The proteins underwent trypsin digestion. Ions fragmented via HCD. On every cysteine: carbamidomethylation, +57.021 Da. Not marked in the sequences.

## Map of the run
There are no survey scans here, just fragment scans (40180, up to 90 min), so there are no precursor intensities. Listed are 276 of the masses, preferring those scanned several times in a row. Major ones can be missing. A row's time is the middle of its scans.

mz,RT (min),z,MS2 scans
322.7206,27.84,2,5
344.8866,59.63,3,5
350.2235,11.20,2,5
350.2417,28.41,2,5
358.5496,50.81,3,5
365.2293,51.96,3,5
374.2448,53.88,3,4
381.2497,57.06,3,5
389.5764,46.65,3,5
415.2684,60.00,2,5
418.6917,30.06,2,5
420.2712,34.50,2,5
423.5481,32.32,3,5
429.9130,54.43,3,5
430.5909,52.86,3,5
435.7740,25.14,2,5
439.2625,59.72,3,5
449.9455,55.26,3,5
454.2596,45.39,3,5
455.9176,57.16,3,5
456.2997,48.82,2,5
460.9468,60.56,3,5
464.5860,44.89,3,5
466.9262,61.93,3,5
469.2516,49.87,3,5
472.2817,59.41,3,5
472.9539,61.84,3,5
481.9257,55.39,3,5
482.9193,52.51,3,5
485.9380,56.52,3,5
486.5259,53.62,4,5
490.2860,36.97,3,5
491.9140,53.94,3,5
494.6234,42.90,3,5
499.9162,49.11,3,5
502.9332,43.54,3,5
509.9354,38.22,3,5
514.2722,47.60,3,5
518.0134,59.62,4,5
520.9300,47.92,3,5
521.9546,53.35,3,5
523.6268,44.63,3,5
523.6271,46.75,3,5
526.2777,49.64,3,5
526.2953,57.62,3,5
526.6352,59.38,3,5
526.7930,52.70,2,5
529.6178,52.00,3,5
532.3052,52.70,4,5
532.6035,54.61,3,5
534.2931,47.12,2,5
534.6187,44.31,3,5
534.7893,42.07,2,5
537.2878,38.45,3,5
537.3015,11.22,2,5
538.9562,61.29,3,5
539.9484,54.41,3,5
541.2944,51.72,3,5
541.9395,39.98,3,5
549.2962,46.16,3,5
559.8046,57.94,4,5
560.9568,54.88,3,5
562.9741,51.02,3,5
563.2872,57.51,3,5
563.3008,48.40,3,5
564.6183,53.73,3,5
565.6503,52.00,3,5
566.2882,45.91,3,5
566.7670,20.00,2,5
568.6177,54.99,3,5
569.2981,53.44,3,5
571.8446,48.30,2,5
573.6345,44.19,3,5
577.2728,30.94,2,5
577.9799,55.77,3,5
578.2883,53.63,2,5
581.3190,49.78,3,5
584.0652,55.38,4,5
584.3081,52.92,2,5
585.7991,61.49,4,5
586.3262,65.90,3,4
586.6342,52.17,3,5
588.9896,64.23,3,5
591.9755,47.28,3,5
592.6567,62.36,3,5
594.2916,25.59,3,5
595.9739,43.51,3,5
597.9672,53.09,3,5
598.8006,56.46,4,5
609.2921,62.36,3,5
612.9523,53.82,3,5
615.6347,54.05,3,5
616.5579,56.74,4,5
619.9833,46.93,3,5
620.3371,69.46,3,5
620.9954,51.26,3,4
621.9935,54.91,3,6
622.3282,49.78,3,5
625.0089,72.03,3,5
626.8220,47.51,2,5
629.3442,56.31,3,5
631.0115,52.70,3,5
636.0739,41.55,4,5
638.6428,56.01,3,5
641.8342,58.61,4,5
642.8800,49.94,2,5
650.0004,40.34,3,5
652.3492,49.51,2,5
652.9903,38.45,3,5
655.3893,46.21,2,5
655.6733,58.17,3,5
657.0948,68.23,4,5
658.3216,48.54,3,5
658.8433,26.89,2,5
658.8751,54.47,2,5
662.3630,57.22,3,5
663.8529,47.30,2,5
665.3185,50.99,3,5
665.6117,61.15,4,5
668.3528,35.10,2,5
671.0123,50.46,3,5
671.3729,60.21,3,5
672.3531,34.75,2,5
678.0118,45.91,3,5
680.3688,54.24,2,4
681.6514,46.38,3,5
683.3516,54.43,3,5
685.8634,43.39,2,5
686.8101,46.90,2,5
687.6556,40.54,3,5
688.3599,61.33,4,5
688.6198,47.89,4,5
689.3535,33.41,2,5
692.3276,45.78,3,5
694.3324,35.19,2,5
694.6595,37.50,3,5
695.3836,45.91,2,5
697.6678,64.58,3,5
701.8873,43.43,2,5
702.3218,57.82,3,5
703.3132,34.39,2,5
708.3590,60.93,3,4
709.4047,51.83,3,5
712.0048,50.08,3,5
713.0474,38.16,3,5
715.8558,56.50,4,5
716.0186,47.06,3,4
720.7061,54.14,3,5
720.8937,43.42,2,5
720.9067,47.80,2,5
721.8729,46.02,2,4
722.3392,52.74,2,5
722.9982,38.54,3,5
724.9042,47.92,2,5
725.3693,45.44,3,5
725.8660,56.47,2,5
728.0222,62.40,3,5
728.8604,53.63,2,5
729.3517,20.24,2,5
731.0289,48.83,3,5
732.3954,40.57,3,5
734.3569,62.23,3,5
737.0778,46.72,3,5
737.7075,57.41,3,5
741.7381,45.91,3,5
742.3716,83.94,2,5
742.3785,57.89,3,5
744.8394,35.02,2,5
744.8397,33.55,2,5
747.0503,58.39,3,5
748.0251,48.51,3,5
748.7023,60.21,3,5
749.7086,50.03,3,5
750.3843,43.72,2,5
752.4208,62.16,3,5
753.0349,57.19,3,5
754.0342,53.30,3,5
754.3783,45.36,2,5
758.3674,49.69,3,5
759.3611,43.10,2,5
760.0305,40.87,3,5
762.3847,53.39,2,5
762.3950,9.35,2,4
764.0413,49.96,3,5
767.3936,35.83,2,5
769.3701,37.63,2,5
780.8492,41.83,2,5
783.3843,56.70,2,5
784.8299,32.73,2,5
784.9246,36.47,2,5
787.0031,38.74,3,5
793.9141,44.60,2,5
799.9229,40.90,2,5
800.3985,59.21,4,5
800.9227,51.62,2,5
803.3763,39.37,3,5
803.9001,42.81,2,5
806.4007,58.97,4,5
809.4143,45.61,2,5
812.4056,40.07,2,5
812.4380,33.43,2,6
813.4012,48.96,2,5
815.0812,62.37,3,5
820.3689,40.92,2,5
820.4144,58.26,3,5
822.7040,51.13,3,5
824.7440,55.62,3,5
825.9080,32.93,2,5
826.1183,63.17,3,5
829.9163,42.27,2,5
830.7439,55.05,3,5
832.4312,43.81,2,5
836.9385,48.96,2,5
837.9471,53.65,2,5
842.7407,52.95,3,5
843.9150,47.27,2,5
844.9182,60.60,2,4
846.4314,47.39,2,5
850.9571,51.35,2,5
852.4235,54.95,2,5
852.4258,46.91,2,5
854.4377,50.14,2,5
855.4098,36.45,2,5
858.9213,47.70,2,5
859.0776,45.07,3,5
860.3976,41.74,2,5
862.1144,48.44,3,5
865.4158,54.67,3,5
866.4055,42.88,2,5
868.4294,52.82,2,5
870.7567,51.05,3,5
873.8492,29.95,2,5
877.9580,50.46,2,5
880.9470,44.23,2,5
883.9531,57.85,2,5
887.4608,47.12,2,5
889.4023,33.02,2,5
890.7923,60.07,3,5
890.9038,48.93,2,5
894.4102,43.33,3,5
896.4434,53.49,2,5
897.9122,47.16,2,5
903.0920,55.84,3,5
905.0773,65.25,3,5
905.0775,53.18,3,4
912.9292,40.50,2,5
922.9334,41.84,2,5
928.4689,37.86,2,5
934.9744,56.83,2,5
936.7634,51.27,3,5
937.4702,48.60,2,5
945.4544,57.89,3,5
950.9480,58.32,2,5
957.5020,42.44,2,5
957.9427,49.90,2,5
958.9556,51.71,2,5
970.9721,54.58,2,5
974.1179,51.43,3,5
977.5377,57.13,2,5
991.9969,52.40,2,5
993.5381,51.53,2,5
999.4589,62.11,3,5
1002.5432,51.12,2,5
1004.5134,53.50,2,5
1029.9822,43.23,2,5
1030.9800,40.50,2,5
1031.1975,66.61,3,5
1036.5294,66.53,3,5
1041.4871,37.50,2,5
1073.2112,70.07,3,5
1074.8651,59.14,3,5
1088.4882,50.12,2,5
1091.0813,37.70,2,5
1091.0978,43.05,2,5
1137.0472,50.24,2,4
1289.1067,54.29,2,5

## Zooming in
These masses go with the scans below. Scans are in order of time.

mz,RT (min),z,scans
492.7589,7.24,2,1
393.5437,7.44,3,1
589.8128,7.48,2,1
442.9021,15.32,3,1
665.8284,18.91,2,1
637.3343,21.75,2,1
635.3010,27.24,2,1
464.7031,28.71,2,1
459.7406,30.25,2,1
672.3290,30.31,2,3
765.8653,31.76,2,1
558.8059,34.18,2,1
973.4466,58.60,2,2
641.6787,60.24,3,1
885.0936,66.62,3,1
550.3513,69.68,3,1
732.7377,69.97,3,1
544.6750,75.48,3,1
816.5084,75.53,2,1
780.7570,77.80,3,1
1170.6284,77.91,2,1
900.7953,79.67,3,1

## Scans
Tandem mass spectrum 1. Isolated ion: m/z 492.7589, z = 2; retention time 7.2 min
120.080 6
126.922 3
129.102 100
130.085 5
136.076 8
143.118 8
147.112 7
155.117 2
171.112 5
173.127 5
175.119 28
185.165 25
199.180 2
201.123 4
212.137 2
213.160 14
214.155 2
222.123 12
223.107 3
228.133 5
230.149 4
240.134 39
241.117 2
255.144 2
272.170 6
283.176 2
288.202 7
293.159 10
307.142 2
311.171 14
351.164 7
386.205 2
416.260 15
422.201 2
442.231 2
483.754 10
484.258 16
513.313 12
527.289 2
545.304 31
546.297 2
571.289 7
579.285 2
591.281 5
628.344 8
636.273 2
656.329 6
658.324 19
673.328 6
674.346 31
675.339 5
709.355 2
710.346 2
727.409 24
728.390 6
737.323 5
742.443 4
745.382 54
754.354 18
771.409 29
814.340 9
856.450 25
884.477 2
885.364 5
Leading candidate: [-17.0265]-QKAEEQLR (0.99)
Ions assigned: 175.119 = y1, 212.137 = a2, 222.123 = b2-H2O, 223.107 = b2-NH3, 240.134 = b2, 283.176 = a3, 288.202 = y2, 293.159 = b3-H2O, 311.171 = b3, 416.260 = y3, 422.201 = b4-H2O, 483.754 = p-H2O++, 527.289 = y4-H2O, 545.304 = y4, 656.329 = y5-H2O, 674.346 = y5, 745.382 = y6, 856.450 = y7-NH3

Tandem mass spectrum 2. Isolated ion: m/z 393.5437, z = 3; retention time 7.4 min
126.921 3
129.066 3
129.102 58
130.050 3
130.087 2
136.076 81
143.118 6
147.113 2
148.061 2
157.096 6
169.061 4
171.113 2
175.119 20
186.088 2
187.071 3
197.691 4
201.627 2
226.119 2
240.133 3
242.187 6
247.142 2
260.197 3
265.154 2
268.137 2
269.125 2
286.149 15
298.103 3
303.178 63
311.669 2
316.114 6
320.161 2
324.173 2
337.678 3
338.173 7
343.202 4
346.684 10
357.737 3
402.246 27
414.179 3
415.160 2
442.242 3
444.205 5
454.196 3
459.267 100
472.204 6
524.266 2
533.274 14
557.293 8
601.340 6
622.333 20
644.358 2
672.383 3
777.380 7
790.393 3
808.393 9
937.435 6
Leading candidate: LKEGEYGVQR (0.99)
Ions assigned: 129.102 = internal GV-CO, 136.076 = immonium Y, 157.096 = internal GV, 169.061 = internal EG-H2O, 175.119 = y1, 187.071 = internal EG, 201.627 = y3++, 242.187 = b2, 286.149 = y2-NH3, 298.103 = internal EGE-H2O, 303.178 = y2, 311.669 = y5++, 316.114 = internal EGE, 320.161 = internal YGV, 402.246 = y3, 442.242 = y4-NH3, 459.267 = y4, 524.266 = y9-H2O++, 533.274 = y9++, 557.293 = b5, 622.333 = y5, 777.380 = b7, 790.393 = y7-H2O, 808.393 = y7, 937.435 = y8

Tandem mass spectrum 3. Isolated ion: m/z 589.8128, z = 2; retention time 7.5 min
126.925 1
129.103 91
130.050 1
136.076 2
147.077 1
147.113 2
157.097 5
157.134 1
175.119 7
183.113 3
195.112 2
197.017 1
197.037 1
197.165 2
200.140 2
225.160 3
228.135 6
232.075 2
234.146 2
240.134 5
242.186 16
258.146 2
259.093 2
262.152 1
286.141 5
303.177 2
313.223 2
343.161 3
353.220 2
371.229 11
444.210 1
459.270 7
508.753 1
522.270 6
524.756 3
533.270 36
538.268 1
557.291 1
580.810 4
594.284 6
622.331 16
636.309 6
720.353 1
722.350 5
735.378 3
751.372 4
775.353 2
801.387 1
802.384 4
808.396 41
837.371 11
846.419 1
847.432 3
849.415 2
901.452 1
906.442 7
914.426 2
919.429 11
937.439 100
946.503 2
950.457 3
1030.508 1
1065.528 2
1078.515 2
The same neutral mass as scan 2, at another charge and at about the same time. Recurring here: that scan's b5, y1, y2, y4, y5, y7, y8 and y9++.
Leading candidate: LKEGEYGVQR (0.99)
Ions assigned: 129.103 = internal GV-CO, 136.076 = immonium Y, 157.097 = internal GV, 175.119 = y1, 200.140 = internal VQ-CO, 225.160 = b2-NH3, 228.135 = internal VQ, 240.134 = internal KE-H2O, 242.186 = b2, 258.146 = internal KE, 303.177 = y2, 353.220 = b3-H2O, 371.229 = b3, 444.210 = internal KEGE, 459.270 = y4, 524.756 = y9-NH3++, 533.270 = y9++, 557.291 = b5, 580.810 = p-H2O++, 622.331 = y5, 720.353 = b6, 751.372 = y6, 808.396 = y7, 919.429 = y8-H2O, 937.439 = y8, 1065.528 = y9

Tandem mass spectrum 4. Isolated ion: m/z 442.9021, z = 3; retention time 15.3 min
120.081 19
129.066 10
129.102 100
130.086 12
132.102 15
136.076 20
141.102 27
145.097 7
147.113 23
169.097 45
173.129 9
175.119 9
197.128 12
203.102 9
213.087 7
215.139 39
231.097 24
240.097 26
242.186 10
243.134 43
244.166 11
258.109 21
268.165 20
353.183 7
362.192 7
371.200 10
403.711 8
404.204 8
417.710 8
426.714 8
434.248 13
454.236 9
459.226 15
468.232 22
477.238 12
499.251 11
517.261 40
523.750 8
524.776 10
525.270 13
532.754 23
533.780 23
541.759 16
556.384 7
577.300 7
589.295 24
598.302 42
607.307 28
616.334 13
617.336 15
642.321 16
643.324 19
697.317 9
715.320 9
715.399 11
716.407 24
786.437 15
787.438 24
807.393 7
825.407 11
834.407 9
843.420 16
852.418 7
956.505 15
Leading candidate: IEQLKSEHTEL (0.99)
Ions assigned: 132.102 = y1, 215.139 = a2, 243.134 = b2, 353.183 = b3-H2O, 362.192 = y3, 499.251 = y4, 524.776 = b9-H2O++, 525.270 = b9-NH3++, 533.780 = b9++, 589.295 = b10-H2O++, 598.302 = b10++, 607.307 = y10++, 697.317 = y6-H2O, 715.320 = y6, 825.407 = y7-H2O, 843.420 = y7, 956.505 = y8

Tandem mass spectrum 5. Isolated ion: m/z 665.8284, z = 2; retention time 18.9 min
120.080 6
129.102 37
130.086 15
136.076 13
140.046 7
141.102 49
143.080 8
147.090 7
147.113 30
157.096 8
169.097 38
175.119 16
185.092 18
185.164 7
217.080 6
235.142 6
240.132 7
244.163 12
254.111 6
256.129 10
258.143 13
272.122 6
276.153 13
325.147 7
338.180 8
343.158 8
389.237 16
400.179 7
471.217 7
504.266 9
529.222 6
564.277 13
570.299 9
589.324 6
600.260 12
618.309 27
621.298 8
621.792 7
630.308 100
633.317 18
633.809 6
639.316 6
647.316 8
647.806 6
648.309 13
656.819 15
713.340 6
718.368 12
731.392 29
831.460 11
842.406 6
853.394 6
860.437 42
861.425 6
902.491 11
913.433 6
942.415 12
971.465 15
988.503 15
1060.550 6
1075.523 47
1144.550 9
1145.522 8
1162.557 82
Leading candidate: APSSQEINDLEK (0.99)
Ions assigned: 129.102 = y1-H2O, 130.086 = y1-NH3, 141.102 = a2, 147.113 = y1, 157.096 = internal PS-CO, 169.097 = b2, 185.092 = internal PS, 254.111 = internal PSS-H2O, 256.129 = b3, 258.143 = y2-H2O, 272.122 = internal PSS, 276.153 = y2, 325.147 = b4-H2O, 343.158 = b4, 389.237 = y3, 400.179 = internal PSSQ, 471.217 = b5, 504.266 = y4, 529.222 = internal PSSQE, 600.260 = b6, 618.309 = y5, 621.298 = y11-H2O++, 621.792 = y11-NH3++, 630.308 = y11++, 656.819 = p-H2O++, 713.340 = b7, 731.392 = y6, 860.437 = y7, 942.415 = b9, 971.465 = y8-NH3, 1075.523 = y9, 1144.550 = y10-H2O, 1145.522 = y10-NH3, 1162.557 = y10

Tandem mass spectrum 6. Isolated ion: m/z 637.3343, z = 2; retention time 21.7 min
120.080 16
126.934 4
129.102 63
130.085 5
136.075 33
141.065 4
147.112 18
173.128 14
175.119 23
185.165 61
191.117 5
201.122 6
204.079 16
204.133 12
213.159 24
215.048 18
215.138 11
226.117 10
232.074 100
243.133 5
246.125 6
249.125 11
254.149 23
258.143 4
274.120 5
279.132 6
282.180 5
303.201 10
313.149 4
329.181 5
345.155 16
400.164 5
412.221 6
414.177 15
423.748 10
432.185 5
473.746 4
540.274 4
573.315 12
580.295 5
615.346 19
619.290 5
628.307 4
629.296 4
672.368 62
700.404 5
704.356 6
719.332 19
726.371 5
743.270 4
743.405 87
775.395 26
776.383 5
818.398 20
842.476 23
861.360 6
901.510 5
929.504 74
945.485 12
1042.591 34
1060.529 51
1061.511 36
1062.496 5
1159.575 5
Leading candidate: ACISVAGPSQVGK (0.99)
Ions assigned: 129.102 = y1-H2O, 130.085 = y1-NH3, 147.112 = y1, 173.128 = internal IS-CO, 201.122 = internal IS, 204.079 = a2, 204.133 = y2, 226.117 = internal AGP, 232.074 = b2, 246.125 = internal CI-CO, 258.143 = internal SVA, 274.120 = internal CI, 303.201 = y3, 313.149 = internal PSQ, 345.155 = b3, 412.221 = internal PSQV, 414.177 = b4-H2O, 432.185 = b4, 615.346 = y6, 672.368 = y7, 726.371 = y8-NH3, 743.405 = y8, 842.476 = y9, 929.504 = y10, 1042.591 = y11

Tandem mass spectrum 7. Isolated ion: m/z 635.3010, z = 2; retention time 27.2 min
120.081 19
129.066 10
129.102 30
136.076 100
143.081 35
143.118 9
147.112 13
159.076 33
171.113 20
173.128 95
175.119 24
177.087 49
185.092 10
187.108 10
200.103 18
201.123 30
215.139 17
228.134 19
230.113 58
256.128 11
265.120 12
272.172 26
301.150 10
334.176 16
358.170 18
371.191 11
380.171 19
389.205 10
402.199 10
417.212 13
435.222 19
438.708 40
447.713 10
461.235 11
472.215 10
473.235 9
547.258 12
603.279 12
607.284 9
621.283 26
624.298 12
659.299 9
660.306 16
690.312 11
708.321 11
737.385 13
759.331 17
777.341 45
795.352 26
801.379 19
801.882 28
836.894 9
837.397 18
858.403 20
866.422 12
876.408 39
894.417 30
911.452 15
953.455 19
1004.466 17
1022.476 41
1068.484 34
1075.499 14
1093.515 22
Leading candidate: LGYTGESSVQAAS (0.99)
Ions assigned: 136.076 = immonium Y, 143.081 = internal AA, 143.118 = a2, 159.076 = y2-H2O, 171.113 = b2, 177.087 = y2, 187.108 = internal SV, 200.103 = internal QA, 228.134 = internal VQ, 230.113 = y3-H2O, 265.120 = internal YT, 334.176 = b3, 358.170 = y4-H2O, 402.199 = internal SSVQ, 417.212 = b4-H2O, 435.222 = b4, 603.279 = b6-H2O, 621.283 = b6, 690.312 = b7-H2O, 708.321 = b7, 777.341 = b8-H2O, 795.352 = b8, 866.422 = a9, 876.408 = b9-H2O, 894.417 = b9, 1004.466 = b10-H2O, 1022.476 = b10, 1075.499 = b11-H2O, 1093.515 = b11

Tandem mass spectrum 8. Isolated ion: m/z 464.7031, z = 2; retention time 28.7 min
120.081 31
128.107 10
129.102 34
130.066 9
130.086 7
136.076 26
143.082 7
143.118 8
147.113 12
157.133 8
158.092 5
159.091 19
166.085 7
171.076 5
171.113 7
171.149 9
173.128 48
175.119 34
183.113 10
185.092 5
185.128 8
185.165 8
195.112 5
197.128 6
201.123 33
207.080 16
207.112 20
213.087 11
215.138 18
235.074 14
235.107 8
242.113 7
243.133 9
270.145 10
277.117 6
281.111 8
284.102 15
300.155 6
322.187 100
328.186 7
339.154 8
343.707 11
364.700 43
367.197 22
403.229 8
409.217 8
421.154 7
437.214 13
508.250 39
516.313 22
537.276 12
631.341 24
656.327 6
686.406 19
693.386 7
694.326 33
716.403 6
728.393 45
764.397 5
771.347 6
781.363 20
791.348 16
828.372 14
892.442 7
Leading candidate: M[+15.9949]SWADFR (0.99)
Ions assigned: 120.081 = immonium F, 158.092 = y1-NH3, 159.091 = immonium W, 171.076 = b2-CH4SO, 175.119 = y1, 207.080 = a2, 235.074 = b2, 322.187 = y2, 339.154 = y5-NH3++, 421.154 = b3, 437.214 = y3, 508.250 = y4, 694.326 = y5, 781.363 = y6

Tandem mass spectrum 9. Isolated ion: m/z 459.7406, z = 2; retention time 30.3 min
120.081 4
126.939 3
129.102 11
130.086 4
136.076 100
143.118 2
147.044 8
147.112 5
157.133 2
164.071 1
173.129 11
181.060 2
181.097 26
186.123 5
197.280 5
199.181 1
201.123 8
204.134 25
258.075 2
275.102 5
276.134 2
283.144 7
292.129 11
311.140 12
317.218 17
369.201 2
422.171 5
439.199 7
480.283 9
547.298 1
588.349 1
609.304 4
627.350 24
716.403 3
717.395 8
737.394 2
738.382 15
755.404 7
Leading candidate: YQFYIGK (0.99)
Ions assigned: 120.081 = immonium F, 129.102 = y1-H2O, 130.086 = y1-NH3, 136.076 = immonium Y, 147.112 = y1, 186.123 = y2-H2O, 204.134 = y2, 275.102 = b2-NH3, 276.134 = internal QF, 283.144 = internal FY-CO, 292.129 = b2, 311.140 = internal FY, 317.218 = y3, 422.171 = b3-NH3, 439.199 = b3, 480.283 = y4, 627.350 = y5, 738.382 = y6-NH3, 755.404 = y6

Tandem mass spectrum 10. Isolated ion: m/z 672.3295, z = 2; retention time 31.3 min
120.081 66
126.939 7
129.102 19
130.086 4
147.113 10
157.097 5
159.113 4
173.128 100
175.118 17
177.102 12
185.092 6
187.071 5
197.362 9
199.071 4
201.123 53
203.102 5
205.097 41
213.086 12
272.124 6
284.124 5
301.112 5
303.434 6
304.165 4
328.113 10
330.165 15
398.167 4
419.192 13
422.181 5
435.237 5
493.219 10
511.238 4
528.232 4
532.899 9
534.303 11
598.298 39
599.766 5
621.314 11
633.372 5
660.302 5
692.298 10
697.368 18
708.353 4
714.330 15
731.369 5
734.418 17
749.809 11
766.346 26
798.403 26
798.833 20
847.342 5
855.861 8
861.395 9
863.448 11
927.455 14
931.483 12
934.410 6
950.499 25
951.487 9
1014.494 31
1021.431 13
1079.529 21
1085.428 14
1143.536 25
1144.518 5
Leading candidate: SLESETVYM[+15.9949]IR (0.99)
Ions assigned: 173.128 = a2, 175.118 = y1, 201.123 = b2, 330.165 = b3, 435.237 = y3, 528.232 = b5-H2O, 534.303 = y4-CH4SO, 598.298 = y4, 633.372 = y5-CH4SO, 697.368 = y5, 734.418 = y6-CH4SO, 798.403 = y6, 927.455 = y7, 1014.494 = y8, 1079.529 = y9-CH4SO, 1143.536 = y9
Probable co-eluting peptide: FGVDPDANLSDM[+15.9949]DKACSR (3+, m/z 671.96): 205.097 = b2, 304.165 = b3, 419.192 = b4, 422.181 = y3, 493.219 = y4, 621.314 = y5, 1085.428 = y9

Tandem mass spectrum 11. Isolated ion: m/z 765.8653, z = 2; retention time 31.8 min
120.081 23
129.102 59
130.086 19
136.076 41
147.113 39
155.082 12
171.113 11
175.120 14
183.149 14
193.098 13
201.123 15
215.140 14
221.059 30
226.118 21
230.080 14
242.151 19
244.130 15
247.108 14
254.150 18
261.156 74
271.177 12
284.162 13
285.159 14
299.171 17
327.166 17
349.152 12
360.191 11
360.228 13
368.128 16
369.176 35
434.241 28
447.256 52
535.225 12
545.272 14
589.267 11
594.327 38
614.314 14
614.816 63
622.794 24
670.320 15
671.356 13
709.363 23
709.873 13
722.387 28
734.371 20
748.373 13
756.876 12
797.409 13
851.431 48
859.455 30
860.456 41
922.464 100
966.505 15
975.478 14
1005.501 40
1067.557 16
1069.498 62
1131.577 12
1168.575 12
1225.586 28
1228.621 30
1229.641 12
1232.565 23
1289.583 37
Leading candidate: AGLGYM[+15.9949]AEQFSVNK (0.99)
Ions assigned: 120.081 = immonium F, 129.102 = y1-H2O, 130.086 = y1-NH3, 136.076 = immonium Y, 147.113 = y1, 171.113 = internal GL, 242.151 = b3, 244.130 = y2-NH3, 261.156 = y2, 271.177 = a4, 299.171 = b4, 360.228 = y3, 368.128 = internal GYM[+15.9949], 447.256 = y4, 545.272 = b6-CH4SO, 594.327 = y5, 722.387 = y6, 851.431 = y7, 922.464 = y8, 1005.501 = y9-CH4SO, 1069.498 = y9, 1225.586 = y11-CH4SO, 1232.565 = y10, 1289.583 = y11

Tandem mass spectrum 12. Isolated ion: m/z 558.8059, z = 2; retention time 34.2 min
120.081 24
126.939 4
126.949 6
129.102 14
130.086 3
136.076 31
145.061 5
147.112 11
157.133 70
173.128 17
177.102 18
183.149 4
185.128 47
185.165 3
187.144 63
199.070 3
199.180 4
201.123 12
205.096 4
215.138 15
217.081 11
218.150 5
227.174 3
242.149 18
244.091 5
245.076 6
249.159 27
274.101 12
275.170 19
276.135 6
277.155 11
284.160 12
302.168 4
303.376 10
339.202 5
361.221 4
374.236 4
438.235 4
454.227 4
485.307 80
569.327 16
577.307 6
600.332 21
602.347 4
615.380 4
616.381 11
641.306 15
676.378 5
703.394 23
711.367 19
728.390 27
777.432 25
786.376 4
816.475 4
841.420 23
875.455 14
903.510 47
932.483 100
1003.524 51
Leading candidate: IAGFQDPIGAK (0.99)
Ions assigned: 120.081 = immonium F, 129.102 = y1-H2O, 130.086 = y1-NH3, 147.112 = y1, 157.133 = a2, 177.102 = internal GF-CO, 185.128 = b2, 201.123 = y2-NH3, 205.096 = internal GF, 218.150 = y2, 242.149 = b3, 244.091 = internal QD, 275.170 = y3, 276.135 = internal FQ, 339.202 = internal PIGA, 438.235 = y8++, 454.227 = internal QDPI, 485.307 = y5, 600.332 = y6, 711.367 = y7-NH3, 728.390 = y7, 875.455 = y8, 932.483 = y9, 1003.524 = y10

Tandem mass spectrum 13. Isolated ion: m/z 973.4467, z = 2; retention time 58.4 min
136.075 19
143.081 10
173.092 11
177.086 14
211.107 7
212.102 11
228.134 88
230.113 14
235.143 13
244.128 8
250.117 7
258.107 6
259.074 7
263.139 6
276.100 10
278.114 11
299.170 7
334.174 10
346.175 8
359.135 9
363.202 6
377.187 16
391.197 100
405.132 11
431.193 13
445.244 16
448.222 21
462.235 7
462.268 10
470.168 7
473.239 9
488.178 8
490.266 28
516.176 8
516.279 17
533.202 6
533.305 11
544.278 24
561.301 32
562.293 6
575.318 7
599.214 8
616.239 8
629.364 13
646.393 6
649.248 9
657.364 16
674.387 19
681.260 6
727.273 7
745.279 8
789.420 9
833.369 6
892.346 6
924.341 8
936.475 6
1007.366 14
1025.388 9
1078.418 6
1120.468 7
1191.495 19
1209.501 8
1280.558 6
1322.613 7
Leading candidate: LNYVALDFEQEM[+15.9949]QTAAS (0.98)
Ions assigned: 136.075 = immonium Y, 143.081 = internal AA, 173.092 = internal TA, 177.086 = y2, 211.107 = b2-NH3, 228.134 = b2, 230.113 = y3-H2O, 235.143 = internal YV-CO, 244.128 = internal TAA, 250.117 = internal NY-CO, 258.107 = internal EQ, 263.139 = internal YV, 276.100 = internal M[+15.9949]Q, 278.114 = internal NY, 334.174 = internal YVA, 363.202 = a3, 391.197 = b3, 462.268 = a4, 473.239 = b4-NH3, 490.266 = b4, 533.202 = internal QEM[+15.9949]Q, 533.305 = a5, 544.278 = b5-NH3, 561.301 = b5, 646.393 = a6, 657.364 = b6-NH3, 674.387 = b6, 789.420 = b7, 936.475 = b8, 1322.613 = b11

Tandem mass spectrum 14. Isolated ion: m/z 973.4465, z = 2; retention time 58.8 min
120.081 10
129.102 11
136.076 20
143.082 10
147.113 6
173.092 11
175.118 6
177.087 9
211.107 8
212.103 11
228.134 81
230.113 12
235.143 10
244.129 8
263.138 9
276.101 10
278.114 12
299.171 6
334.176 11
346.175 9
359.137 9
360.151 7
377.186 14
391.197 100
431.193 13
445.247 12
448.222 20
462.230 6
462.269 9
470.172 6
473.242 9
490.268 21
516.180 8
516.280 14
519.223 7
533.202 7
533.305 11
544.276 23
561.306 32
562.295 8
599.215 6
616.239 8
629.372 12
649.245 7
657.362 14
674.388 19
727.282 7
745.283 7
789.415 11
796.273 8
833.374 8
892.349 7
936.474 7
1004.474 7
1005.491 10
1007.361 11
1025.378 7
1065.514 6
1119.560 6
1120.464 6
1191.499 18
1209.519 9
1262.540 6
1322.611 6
The same precursor as scan 13 and at about the same time. Shared peaks include that scan's b3, b4, b5, b6, b7, b8, b11 and y2.
Leading candidate: LNYVALDFEQEM[+15.9949]QTAAS (0.98)
Ions assigned: 120.081 = immonium F, 136.076 = immonium Y, 143.082 = internal AA, 173.092 = internal TA, 177.087 = y2, 211.107 = b2-NH3, 228.134 = b2, 230.113 = y3-H2O, 235.143 = internal YV-CO, 244.129 = internal TAA, 263.138 = internal YV, 276.101 = internal M[+15.9949]Q, 278.114 = internal NY, 334.176 = internal YVA, 391.197 = b3, 448.222 = internal NYVA, 462.269 = a4, 473.242 = b4-NH3, 490.268 = b4, 533.202 = internal QEM[+15.9949]Q, 533.305 = a5, 544.276 = b5-NH3, 561.306 = b5, 657.362 = b6-NH3, 674.388 = b6, 789.415 = b7, 936.474 = b8, 1065.514 = b9, 1322.611 = b11

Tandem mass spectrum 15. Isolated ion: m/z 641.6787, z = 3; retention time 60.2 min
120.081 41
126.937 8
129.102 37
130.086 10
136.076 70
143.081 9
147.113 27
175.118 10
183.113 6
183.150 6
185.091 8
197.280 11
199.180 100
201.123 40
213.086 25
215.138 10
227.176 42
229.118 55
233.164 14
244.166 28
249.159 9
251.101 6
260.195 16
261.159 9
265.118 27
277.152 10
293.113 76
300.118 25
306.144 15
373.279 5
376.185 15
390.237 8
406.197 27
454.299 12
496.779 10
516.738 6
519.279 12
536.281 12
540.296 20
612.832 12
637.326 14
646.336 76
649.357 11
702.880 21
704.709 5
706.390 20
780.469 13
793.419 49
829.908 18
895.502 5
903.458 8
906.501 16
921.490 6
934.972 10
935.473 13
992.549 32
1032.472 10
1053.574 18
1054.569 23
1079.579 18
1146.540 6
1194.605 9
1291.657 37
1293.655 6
Leading candidate: IIYELPDSPDGNHVLLK (0.99)
Ions assigned: 129.102 = y1-H2O, 130.086 = y1-NH3, 136.076 = immonium Y, 147.113 = y1, 185.091 = internal SP, 199.180 = a2, 213.086 = internal PD, 227.176 = b2, 249.159 = internal IY-CO, 260.195 = y2, 265.118 = internal YE-CO, 277.152 = internal IY, 293.113 = internal YE, 300.118 = internal PDS, 373.279 = y3, 390.237 = b3, 406.197 = internal IYE, 496.779 = y9++, 519.279 = b4, 540.296 = y10++, 637.326 = y12-H2O++, 646.336 = y12++, 702.880 = y13++, 780.469 = y7, 895.502 = y8, 992.549 = y9, 1079.579 = y10, 1194.605 = y11, 1291.657 = y12

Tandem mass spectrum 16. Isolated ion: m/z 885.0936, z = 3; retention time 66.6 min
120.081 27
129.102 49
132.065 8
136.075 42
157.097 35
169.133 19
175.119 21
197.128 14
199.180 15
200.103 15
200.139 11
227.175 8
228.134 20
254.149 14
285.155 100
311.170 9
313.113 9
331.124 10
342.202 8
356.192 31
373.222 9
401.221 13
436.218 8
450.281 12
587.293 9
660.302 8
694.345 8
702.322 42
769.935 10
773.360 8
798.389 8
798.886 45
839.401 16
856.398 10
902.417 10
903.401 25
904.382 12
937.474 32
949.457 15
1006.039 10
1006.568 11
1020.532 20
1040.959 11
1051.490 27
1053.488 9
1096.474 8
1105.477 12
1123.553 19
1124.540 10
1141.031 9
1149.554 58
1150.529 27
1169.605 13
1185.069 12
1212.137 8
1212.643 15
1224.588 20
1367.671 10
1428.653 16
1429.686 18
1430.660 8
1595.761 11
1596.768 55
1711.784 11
Leading candidate: GVQAPVGFWDPAGFTADGSVEDFKR (0.99)
Ions assigned: 120.081 = immonium F, 129.102 = a2, 157.097 = b2, 169.133 = internal PV-CO, 175.119 = y1, 197.128 = internal PV, 200.103 = internal QA, 200.139 = internal VQ-CO, 228.134 = internal VQ, 254.149 = internal PVG, 285.155 = b3, 331.124 = internal ADGS, 356.192 = b4, 401.221 = internal PVGF, 436.218 = b5-NH3, 450.281 = y3, 694.345 = y5, 702.322 = internal PVGFWD, 798.886 = y15++, 856.398 = y16++, 937.474 = y8, 1051.490 = y19++, 1123.553 = y10, 1141.031 = y21-NH3++, 1149.554 = y21++, 1185.069 = y22++, 1224.588 = y11, 1428.653 = y13, 1429.686 = b14, 1596.768 = y15, 1711.784 = y16

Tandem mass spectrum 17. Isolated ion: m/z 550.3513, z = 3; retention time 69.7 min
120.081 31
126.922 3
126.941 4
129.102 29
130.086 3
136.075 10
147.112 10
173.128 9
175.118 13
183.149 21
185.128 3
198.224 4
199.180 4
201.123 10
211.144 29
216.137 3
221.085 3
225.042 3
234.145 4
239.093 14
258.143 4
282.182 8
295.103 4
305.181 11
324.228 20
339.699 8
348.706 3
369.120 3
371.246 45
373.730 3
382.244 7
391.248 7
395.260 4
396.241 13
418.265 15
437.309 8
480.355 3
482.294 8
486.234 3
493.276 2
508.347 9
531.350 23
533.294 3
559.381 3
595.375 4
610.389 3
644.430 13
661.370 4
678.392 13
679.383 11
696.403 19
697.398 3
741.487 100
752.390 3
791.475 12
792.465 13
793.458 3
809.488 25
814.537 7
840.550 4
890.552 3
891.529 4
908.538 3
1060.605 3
Leading candidate: QAKPLASLVPLILASK (0.99)
Ions assigned: 129.102 = y1-H2O, 130.086 = y1-NH3, 147.112 = y1, 183.149 = internal PL-CO, 185.128 = internal LA, 201.123 = y4-NH3++, 211.144 = internal PL, 216.137 = y2-H2O, 234.145 = y2, 282.182 = internal PLA, 305.181 = y3, 324.228 = internal PLI, 339.699 = b7-H2O++, 348.706 = b7++, 371.246 = y7++, 396.241 = b8-H2O++, 418.265 = y4, 437.309 = internal PLIL, 482.294 = internal PLASL, 508.347 = internal PLILA, 531.350 = y5, 644.430 = y6, 678.392 = b7-H2O, 679.383 = b7-NH3, 696.403 = b7, 741.487 = y7, 791.475 = b8-H2O, 792.465 = b8-NH3, 809.488 = b8, 840.550 = y8, 890.552 = b9-H2O, 891.529 = b9-NH3

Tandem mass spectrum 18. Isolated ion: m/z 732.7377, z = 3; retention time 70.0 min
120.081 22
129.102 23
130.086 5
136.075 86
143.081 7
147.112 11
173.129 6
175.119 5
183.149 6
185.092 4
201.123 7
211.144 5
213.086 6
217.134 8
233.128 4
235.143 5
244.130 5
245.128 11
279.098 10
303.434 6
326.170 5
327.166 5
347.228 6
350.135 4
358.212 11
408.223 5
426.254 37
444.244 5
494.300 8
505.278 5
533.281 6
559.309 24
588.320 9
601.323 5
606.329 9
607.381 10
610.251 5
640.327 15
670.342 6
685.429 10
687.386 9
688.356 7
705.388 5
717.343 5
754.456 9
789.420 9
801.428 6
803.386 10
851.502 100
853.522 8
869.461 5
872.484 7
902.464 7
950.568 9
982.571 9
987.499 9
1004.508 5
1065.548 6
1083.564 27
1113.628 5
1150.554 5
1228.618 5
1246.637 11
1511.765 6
Leading candidate: AATTVKLPDGEYVPFLFTVK (0.99)
Ions assigned: 120.081 = immonium F, 129.102 = y1-H2O, 130.086 = y1-NH3, 136.075 = immonium Y, 143.081 = b2, 147.112 = y1, 173.129 = internal TV-CO, 183.149 = internal LP-CO, 185.092 = internal PD-CO, 201.123 = internal TV, 211.144 = internal LP, 213.086 = internal PD, 217.134 = internal PF-CO, 244.130 = b3, 245.128 = internal PF, 326.170 = internal LPD, 327.166 = b4-H2O, 347.228 = y3, 350.135 = internal GEY, 358.212 = internal PFL, 426.254 = y7++, 444.244 = b5, 494.300 = y4, 505.278 = internal PFLF, 533.281 = b11-H2O++, 606.329 = internal PFLFT, 607.381 = y5, 685.429 = b7, 754.456 = y6, 851.502 = y7, 950.568 = y8, 1065.548 = b11-H2O, 1083.564 = b11, 1113.628 = y9, 1228.618 = b12-H2O, 1246.637 = b12, 1511.765 = y13

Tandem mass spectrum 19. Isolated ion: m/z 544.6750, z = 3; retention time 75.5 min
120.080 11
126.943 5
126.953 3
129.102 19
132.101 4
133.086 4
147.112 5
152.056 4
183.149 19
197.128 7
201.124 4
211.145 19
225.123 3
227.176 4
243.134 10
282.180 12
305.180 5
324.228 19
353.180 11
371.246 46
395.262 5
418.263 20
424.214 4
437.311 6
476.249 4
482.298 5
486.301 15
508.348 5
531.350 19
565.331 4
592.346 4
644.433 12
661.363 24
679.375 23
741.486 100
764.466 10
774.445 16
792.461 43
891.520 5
Against scan 17, this peptide measures about 17.03 Da lighter. Recurring here: that scan's y1, y3, y4, y5, y6, y7 and y7++. Shifted by that mass: that scan's b7 to 679.375, b8 to 792.461.
Leading candidate: [-17.0265]-QAKPLASLVPLILASK (0.99)
Ions assigned: 129.102 = y1-H2O, 147.112 = y1, 183.149 = internal PL-CO, 197.128 = internal VP, 201.124 = y4-NH3++, 211.145 = internal PL, 227.176 = internal LI, 282.180 = internal PLA, 305.180 = y3, 324.228 = internal PLI, 371.246 = y7++, 418.263 = y4, 437.311 = internal PLIL, 482.298 = internal PLASL, 508.348 = internal PLILA, 531.350 = y5, 592.346 = b6, 644.433 = y6, 661.363 = b7-H2O, 679.375 = b7, 741.486 = y7, 764.466 = a8, 774.445 = b8-H2O, 792.461 = b8, 891.520 = b9

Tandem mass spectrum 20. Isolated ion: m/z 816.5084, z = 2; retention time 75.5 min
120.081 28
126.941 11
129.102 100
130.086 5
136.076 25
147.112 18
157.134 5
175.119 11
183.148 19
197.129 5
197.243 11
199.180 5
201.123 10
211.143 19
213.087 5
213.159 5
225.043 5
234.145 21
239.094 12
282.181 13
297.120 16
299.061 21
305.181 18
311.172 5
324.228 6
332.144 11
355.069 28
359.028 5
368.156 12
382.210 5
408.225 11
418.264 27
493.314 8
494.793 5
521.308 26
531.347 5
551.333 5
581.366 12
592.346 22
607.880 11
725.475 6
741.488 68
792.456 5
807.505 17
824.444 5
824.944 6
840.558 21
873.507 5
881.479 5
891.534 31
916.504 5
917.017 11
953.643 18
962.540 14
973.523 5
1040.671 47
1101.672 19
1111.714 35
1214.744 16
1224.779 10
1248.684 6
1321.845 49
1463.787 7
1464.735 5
Same neutral mass as scan 19, at another charge and at about the same time. Shared peaks include that scan's b6, b8, b9, y1, y3, y4, y5 and y7.
Leading candidate: [-17.0265]-QAKPLASLVPLILASK (0.99)
Ions assigned: 129.102 = y1-H2O, 130.086 = y1-NH3, 147.112 = y1, 183.148 = internal PL-CO, 197.129 = internal VP, 201.123 = internal SL, 211.143 = internal PL, 213.159 = internal LV, 234.145 = y2, 282.181 = internal PLA, 305.181 = y3, 311.172 = b3, 324.228 = internal PLI, 408.225 = b4, 418.264 = y4, 493.314 = a5, 494.793 = b10++, 521.308 = b5, 531.347 = y5, 551.333 = b11++, 581.366 = internal PLASLV, 592.346 = b6, 607.880 = b12++, 725.475 = y14++, 741.488 = y7, 792.456 = b8, 807.505 = p-H2O++, 840.558 = y8, 873.507 = b9-H2O, 891.534 = b9, 953.643 = y9, 1040.671 = y10, 1101.672 = b11, 1111.714 = y11, 1214.744 = b12, 1224.779 = y12, 1321.845 = y13

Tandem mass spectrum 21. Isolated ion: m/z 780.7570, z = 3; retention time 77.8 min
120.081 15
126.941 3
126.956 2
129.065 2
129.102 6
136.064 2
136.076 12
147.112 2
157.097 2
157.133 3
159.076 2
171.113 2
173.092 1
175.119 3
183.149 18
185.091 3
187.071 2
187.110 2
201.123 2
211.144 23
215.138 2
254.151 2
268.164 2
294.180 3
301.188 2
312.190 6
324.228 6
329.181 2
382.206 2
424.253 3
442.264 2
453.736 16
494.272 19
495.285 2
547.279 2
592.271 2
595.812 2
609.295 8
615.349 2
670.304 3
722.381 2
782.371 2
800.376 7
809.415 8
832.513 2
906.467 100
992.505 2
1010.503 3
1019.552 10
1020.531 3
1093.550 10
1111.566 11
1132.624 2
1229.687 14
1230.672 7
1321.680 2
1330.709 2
Leading candidate: GTIGLADGDPLTPLLPSIDGVYR (0.99)
Ions assigned: 129.102 = internal GV-CO, 136.076 = immonium Y, 157.097 = internal GV, 159.076 = b2, 171.113 = internal IG, 175.119 = y1, 183.149 = internal PL-CO, 185.091 = internal PS, 187.071 = internal AD, 201.123 = internal SI, 211.144 = internal PL, 215.138 = internal TI, 254.151 = b3-H2O, 294.180 = internal PLT-H2O, 301.188 = a4, 312.190 = internal PLT, 324.228 = internal PLL, 329.181 = b4, 424.253 = b5-H2O, 442.264 = b5, 453.736 = y8++, 494.272 = y4, 495.285 = b6-H2O, 592.271 = y5-NH3, 609.295 = y5, 615.349 = y11++, 722.381 = y6, 782.371 = b9-H2O, 800.376 = b9, 809.415 = y7, 906.467 = y8, 992.505 = b11-H2O, 1010.503 = b11, 1019.552 = y9, 1093.550 = b12-H2O, 1111.566 = b12, 1132.624 = y10, 1229.687 = y11, 1321.680 = b14

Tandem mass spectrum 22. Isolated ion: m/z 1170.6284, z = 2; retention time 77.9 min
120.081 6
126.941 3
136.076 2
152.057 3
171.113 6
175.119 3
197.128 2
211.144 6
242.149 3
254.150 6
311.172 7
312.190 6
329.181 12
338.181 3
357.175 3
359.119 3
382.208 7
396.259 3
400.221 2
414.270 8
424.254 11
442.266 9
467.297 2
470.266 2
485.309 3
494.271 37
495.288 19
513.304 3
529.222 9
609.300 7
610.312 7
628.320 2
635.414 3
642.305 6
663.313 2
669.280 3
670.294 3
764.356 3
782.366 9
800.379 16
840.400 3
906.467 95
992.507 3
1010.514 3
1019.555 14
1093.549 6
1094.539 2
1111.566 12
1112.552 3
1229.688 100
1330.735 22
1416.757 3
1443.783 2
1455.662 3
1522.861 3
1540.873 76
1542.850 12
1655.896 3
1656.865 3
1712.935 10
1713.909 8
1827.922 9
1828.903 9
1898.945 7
The same neutral mass as scan 21, at another charge and at about the same time. Recurring here: that scan's b11, b12, y1, y4, y5, y8, y9 and y11.
Leading candidate: GTIGLADGDPLTPLLPSIDGVYR (0.98)
Ions assigned: 136.076 = immonium Y, 171.113 = internal IG, 175.119 = y1, 211.144 = internal PL, 242.149 = internal GLA, 254.150 = b3-H2O, 311.172 = b4-H2O, 312.190 = internal PLT, 329.181 = b4, 338.181 = y2, 357.175 = internal GLAD, 359.119 = internal ADGD, 414.270 = a5, 424.254 = b5-H2O, 442.266 = b5, 485.309 = a6, 494.271 = y4, 495.288 = b6-H2O, 513.304 = b6, 609.300 = y5, 610.312 = b7-H2O, 635.414 = internal PLTPLL, 782.366 = b9-H2O, 800.379 = b9, 906.467 = y8, 992.507 = b11-H2O, 1010.514 = b11, 1019.555 = y9, 1093.549 = b12-H2O, 1111.566 = b12, 1229.688 = y11, 1330.735 = y12, 1416.757 = b15-H2O, 1522.861 = y14-H2O, 1540.873 = y14, 1655.896 = y15, 1712.935 = y16

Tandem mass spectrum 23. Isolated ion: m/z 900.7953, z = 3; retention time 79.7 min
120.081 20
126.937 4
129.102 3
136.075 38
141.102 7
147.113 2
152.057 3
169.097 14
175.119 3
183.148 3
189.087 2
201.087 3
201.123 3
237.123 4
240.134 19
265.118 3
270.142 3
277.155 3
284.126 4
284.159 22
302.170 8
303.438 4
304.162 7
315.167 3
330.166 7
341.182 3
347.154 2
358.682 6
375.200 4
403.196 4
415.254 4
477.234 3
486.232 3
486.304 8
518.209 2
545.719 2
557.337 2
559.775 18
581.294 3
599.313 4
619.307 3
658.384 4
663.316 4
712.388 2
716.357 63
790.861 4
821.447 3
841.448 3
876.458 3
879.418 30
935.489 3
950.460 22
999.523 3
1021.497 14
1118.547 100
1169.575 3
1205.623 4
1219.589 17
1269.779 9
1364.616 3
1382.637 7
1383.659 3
Leading candidate: STLLNSLFLTDIYTPAAYPSVEER (0.99)
Ions assigned: 120.081 = immonium F, 136.075 = immonium Y, 141.102 = internal PA-CO, 169.097 = internal PA, 175.119 = y1, 189.087 = b2, 201.123 = internal SL, 237.123 = internal YT-CO, 240.134 = internal PAA, 265.118 = internal YT, 270.142 = internal TPA, 277.155 = internal IY, 284.159 = b3-H2O, 302.170 = b3, 304.162 = y2, 315.167 = internal LNS, 330.166 = internal LTD, 341.182 = internal TPAA, 358.682 = y6++, 403.196 = internal PAAY, 415.254 = b4, 477.234 = internal FLTD, 559.775 = y10++, 599.313 = b6-NH3, 619.307 = y5, 712.388 = b7-NH3, 716.357 = y6, 879.418 = y7, 950.460 = y8, 1021.497 = y9, 1118.547 = y10, 1205.623 = b11, 1219.589 = y11, 1382.637 = y12

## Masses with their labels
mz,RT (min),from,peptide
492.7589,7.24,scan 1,[-17.0265]-QKAEEQLR
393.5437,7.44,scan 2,LKEGEYGVQR
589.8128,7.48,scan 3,LKEGEYGVQR
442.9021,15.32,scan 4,IEQLKSEHTEL
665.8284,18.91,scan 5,APSSQEINDLEK
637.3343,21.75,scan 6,ACISVAGPSQVGK
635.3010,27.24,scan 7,LGYTGESSVQAAS
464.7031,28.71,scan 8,M[+15.9949]SWADFR
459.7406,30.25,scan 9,YQFYIGK
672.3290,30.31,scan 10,SLESETVYM[+15.9949]IR
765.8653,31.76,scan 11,AGLGYM[+15.9949]AEQFSVNK
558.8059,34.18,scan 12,IAGFQDPIGAK
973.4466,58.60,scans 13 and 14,LNYVALDFEQEM[+15.9949]QTAAS
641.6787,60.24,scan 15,IIYELPDSPDGNHVLLK
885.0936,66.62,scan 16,GVQAPVGFWDPAGFTADGSVEDFKR
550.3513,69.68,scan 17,QAKPLASLVPLILASK
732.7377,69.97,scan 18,AATTVKLPDGEYVPFLFTVK
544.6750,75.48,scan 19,[-17.0265]-QAKPLASLVPLILASK
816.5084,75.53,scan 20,[-17.0265]-QAKPLASLVPLILASK
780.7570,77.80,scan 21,GTIGLADGDPLTPLLPSIDGVYR
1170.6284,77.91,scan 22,GTIGLADGDPLTPLLPSIDGVYR
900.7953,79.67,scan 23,STLLNSLFLTDIYTPAAYPSVEER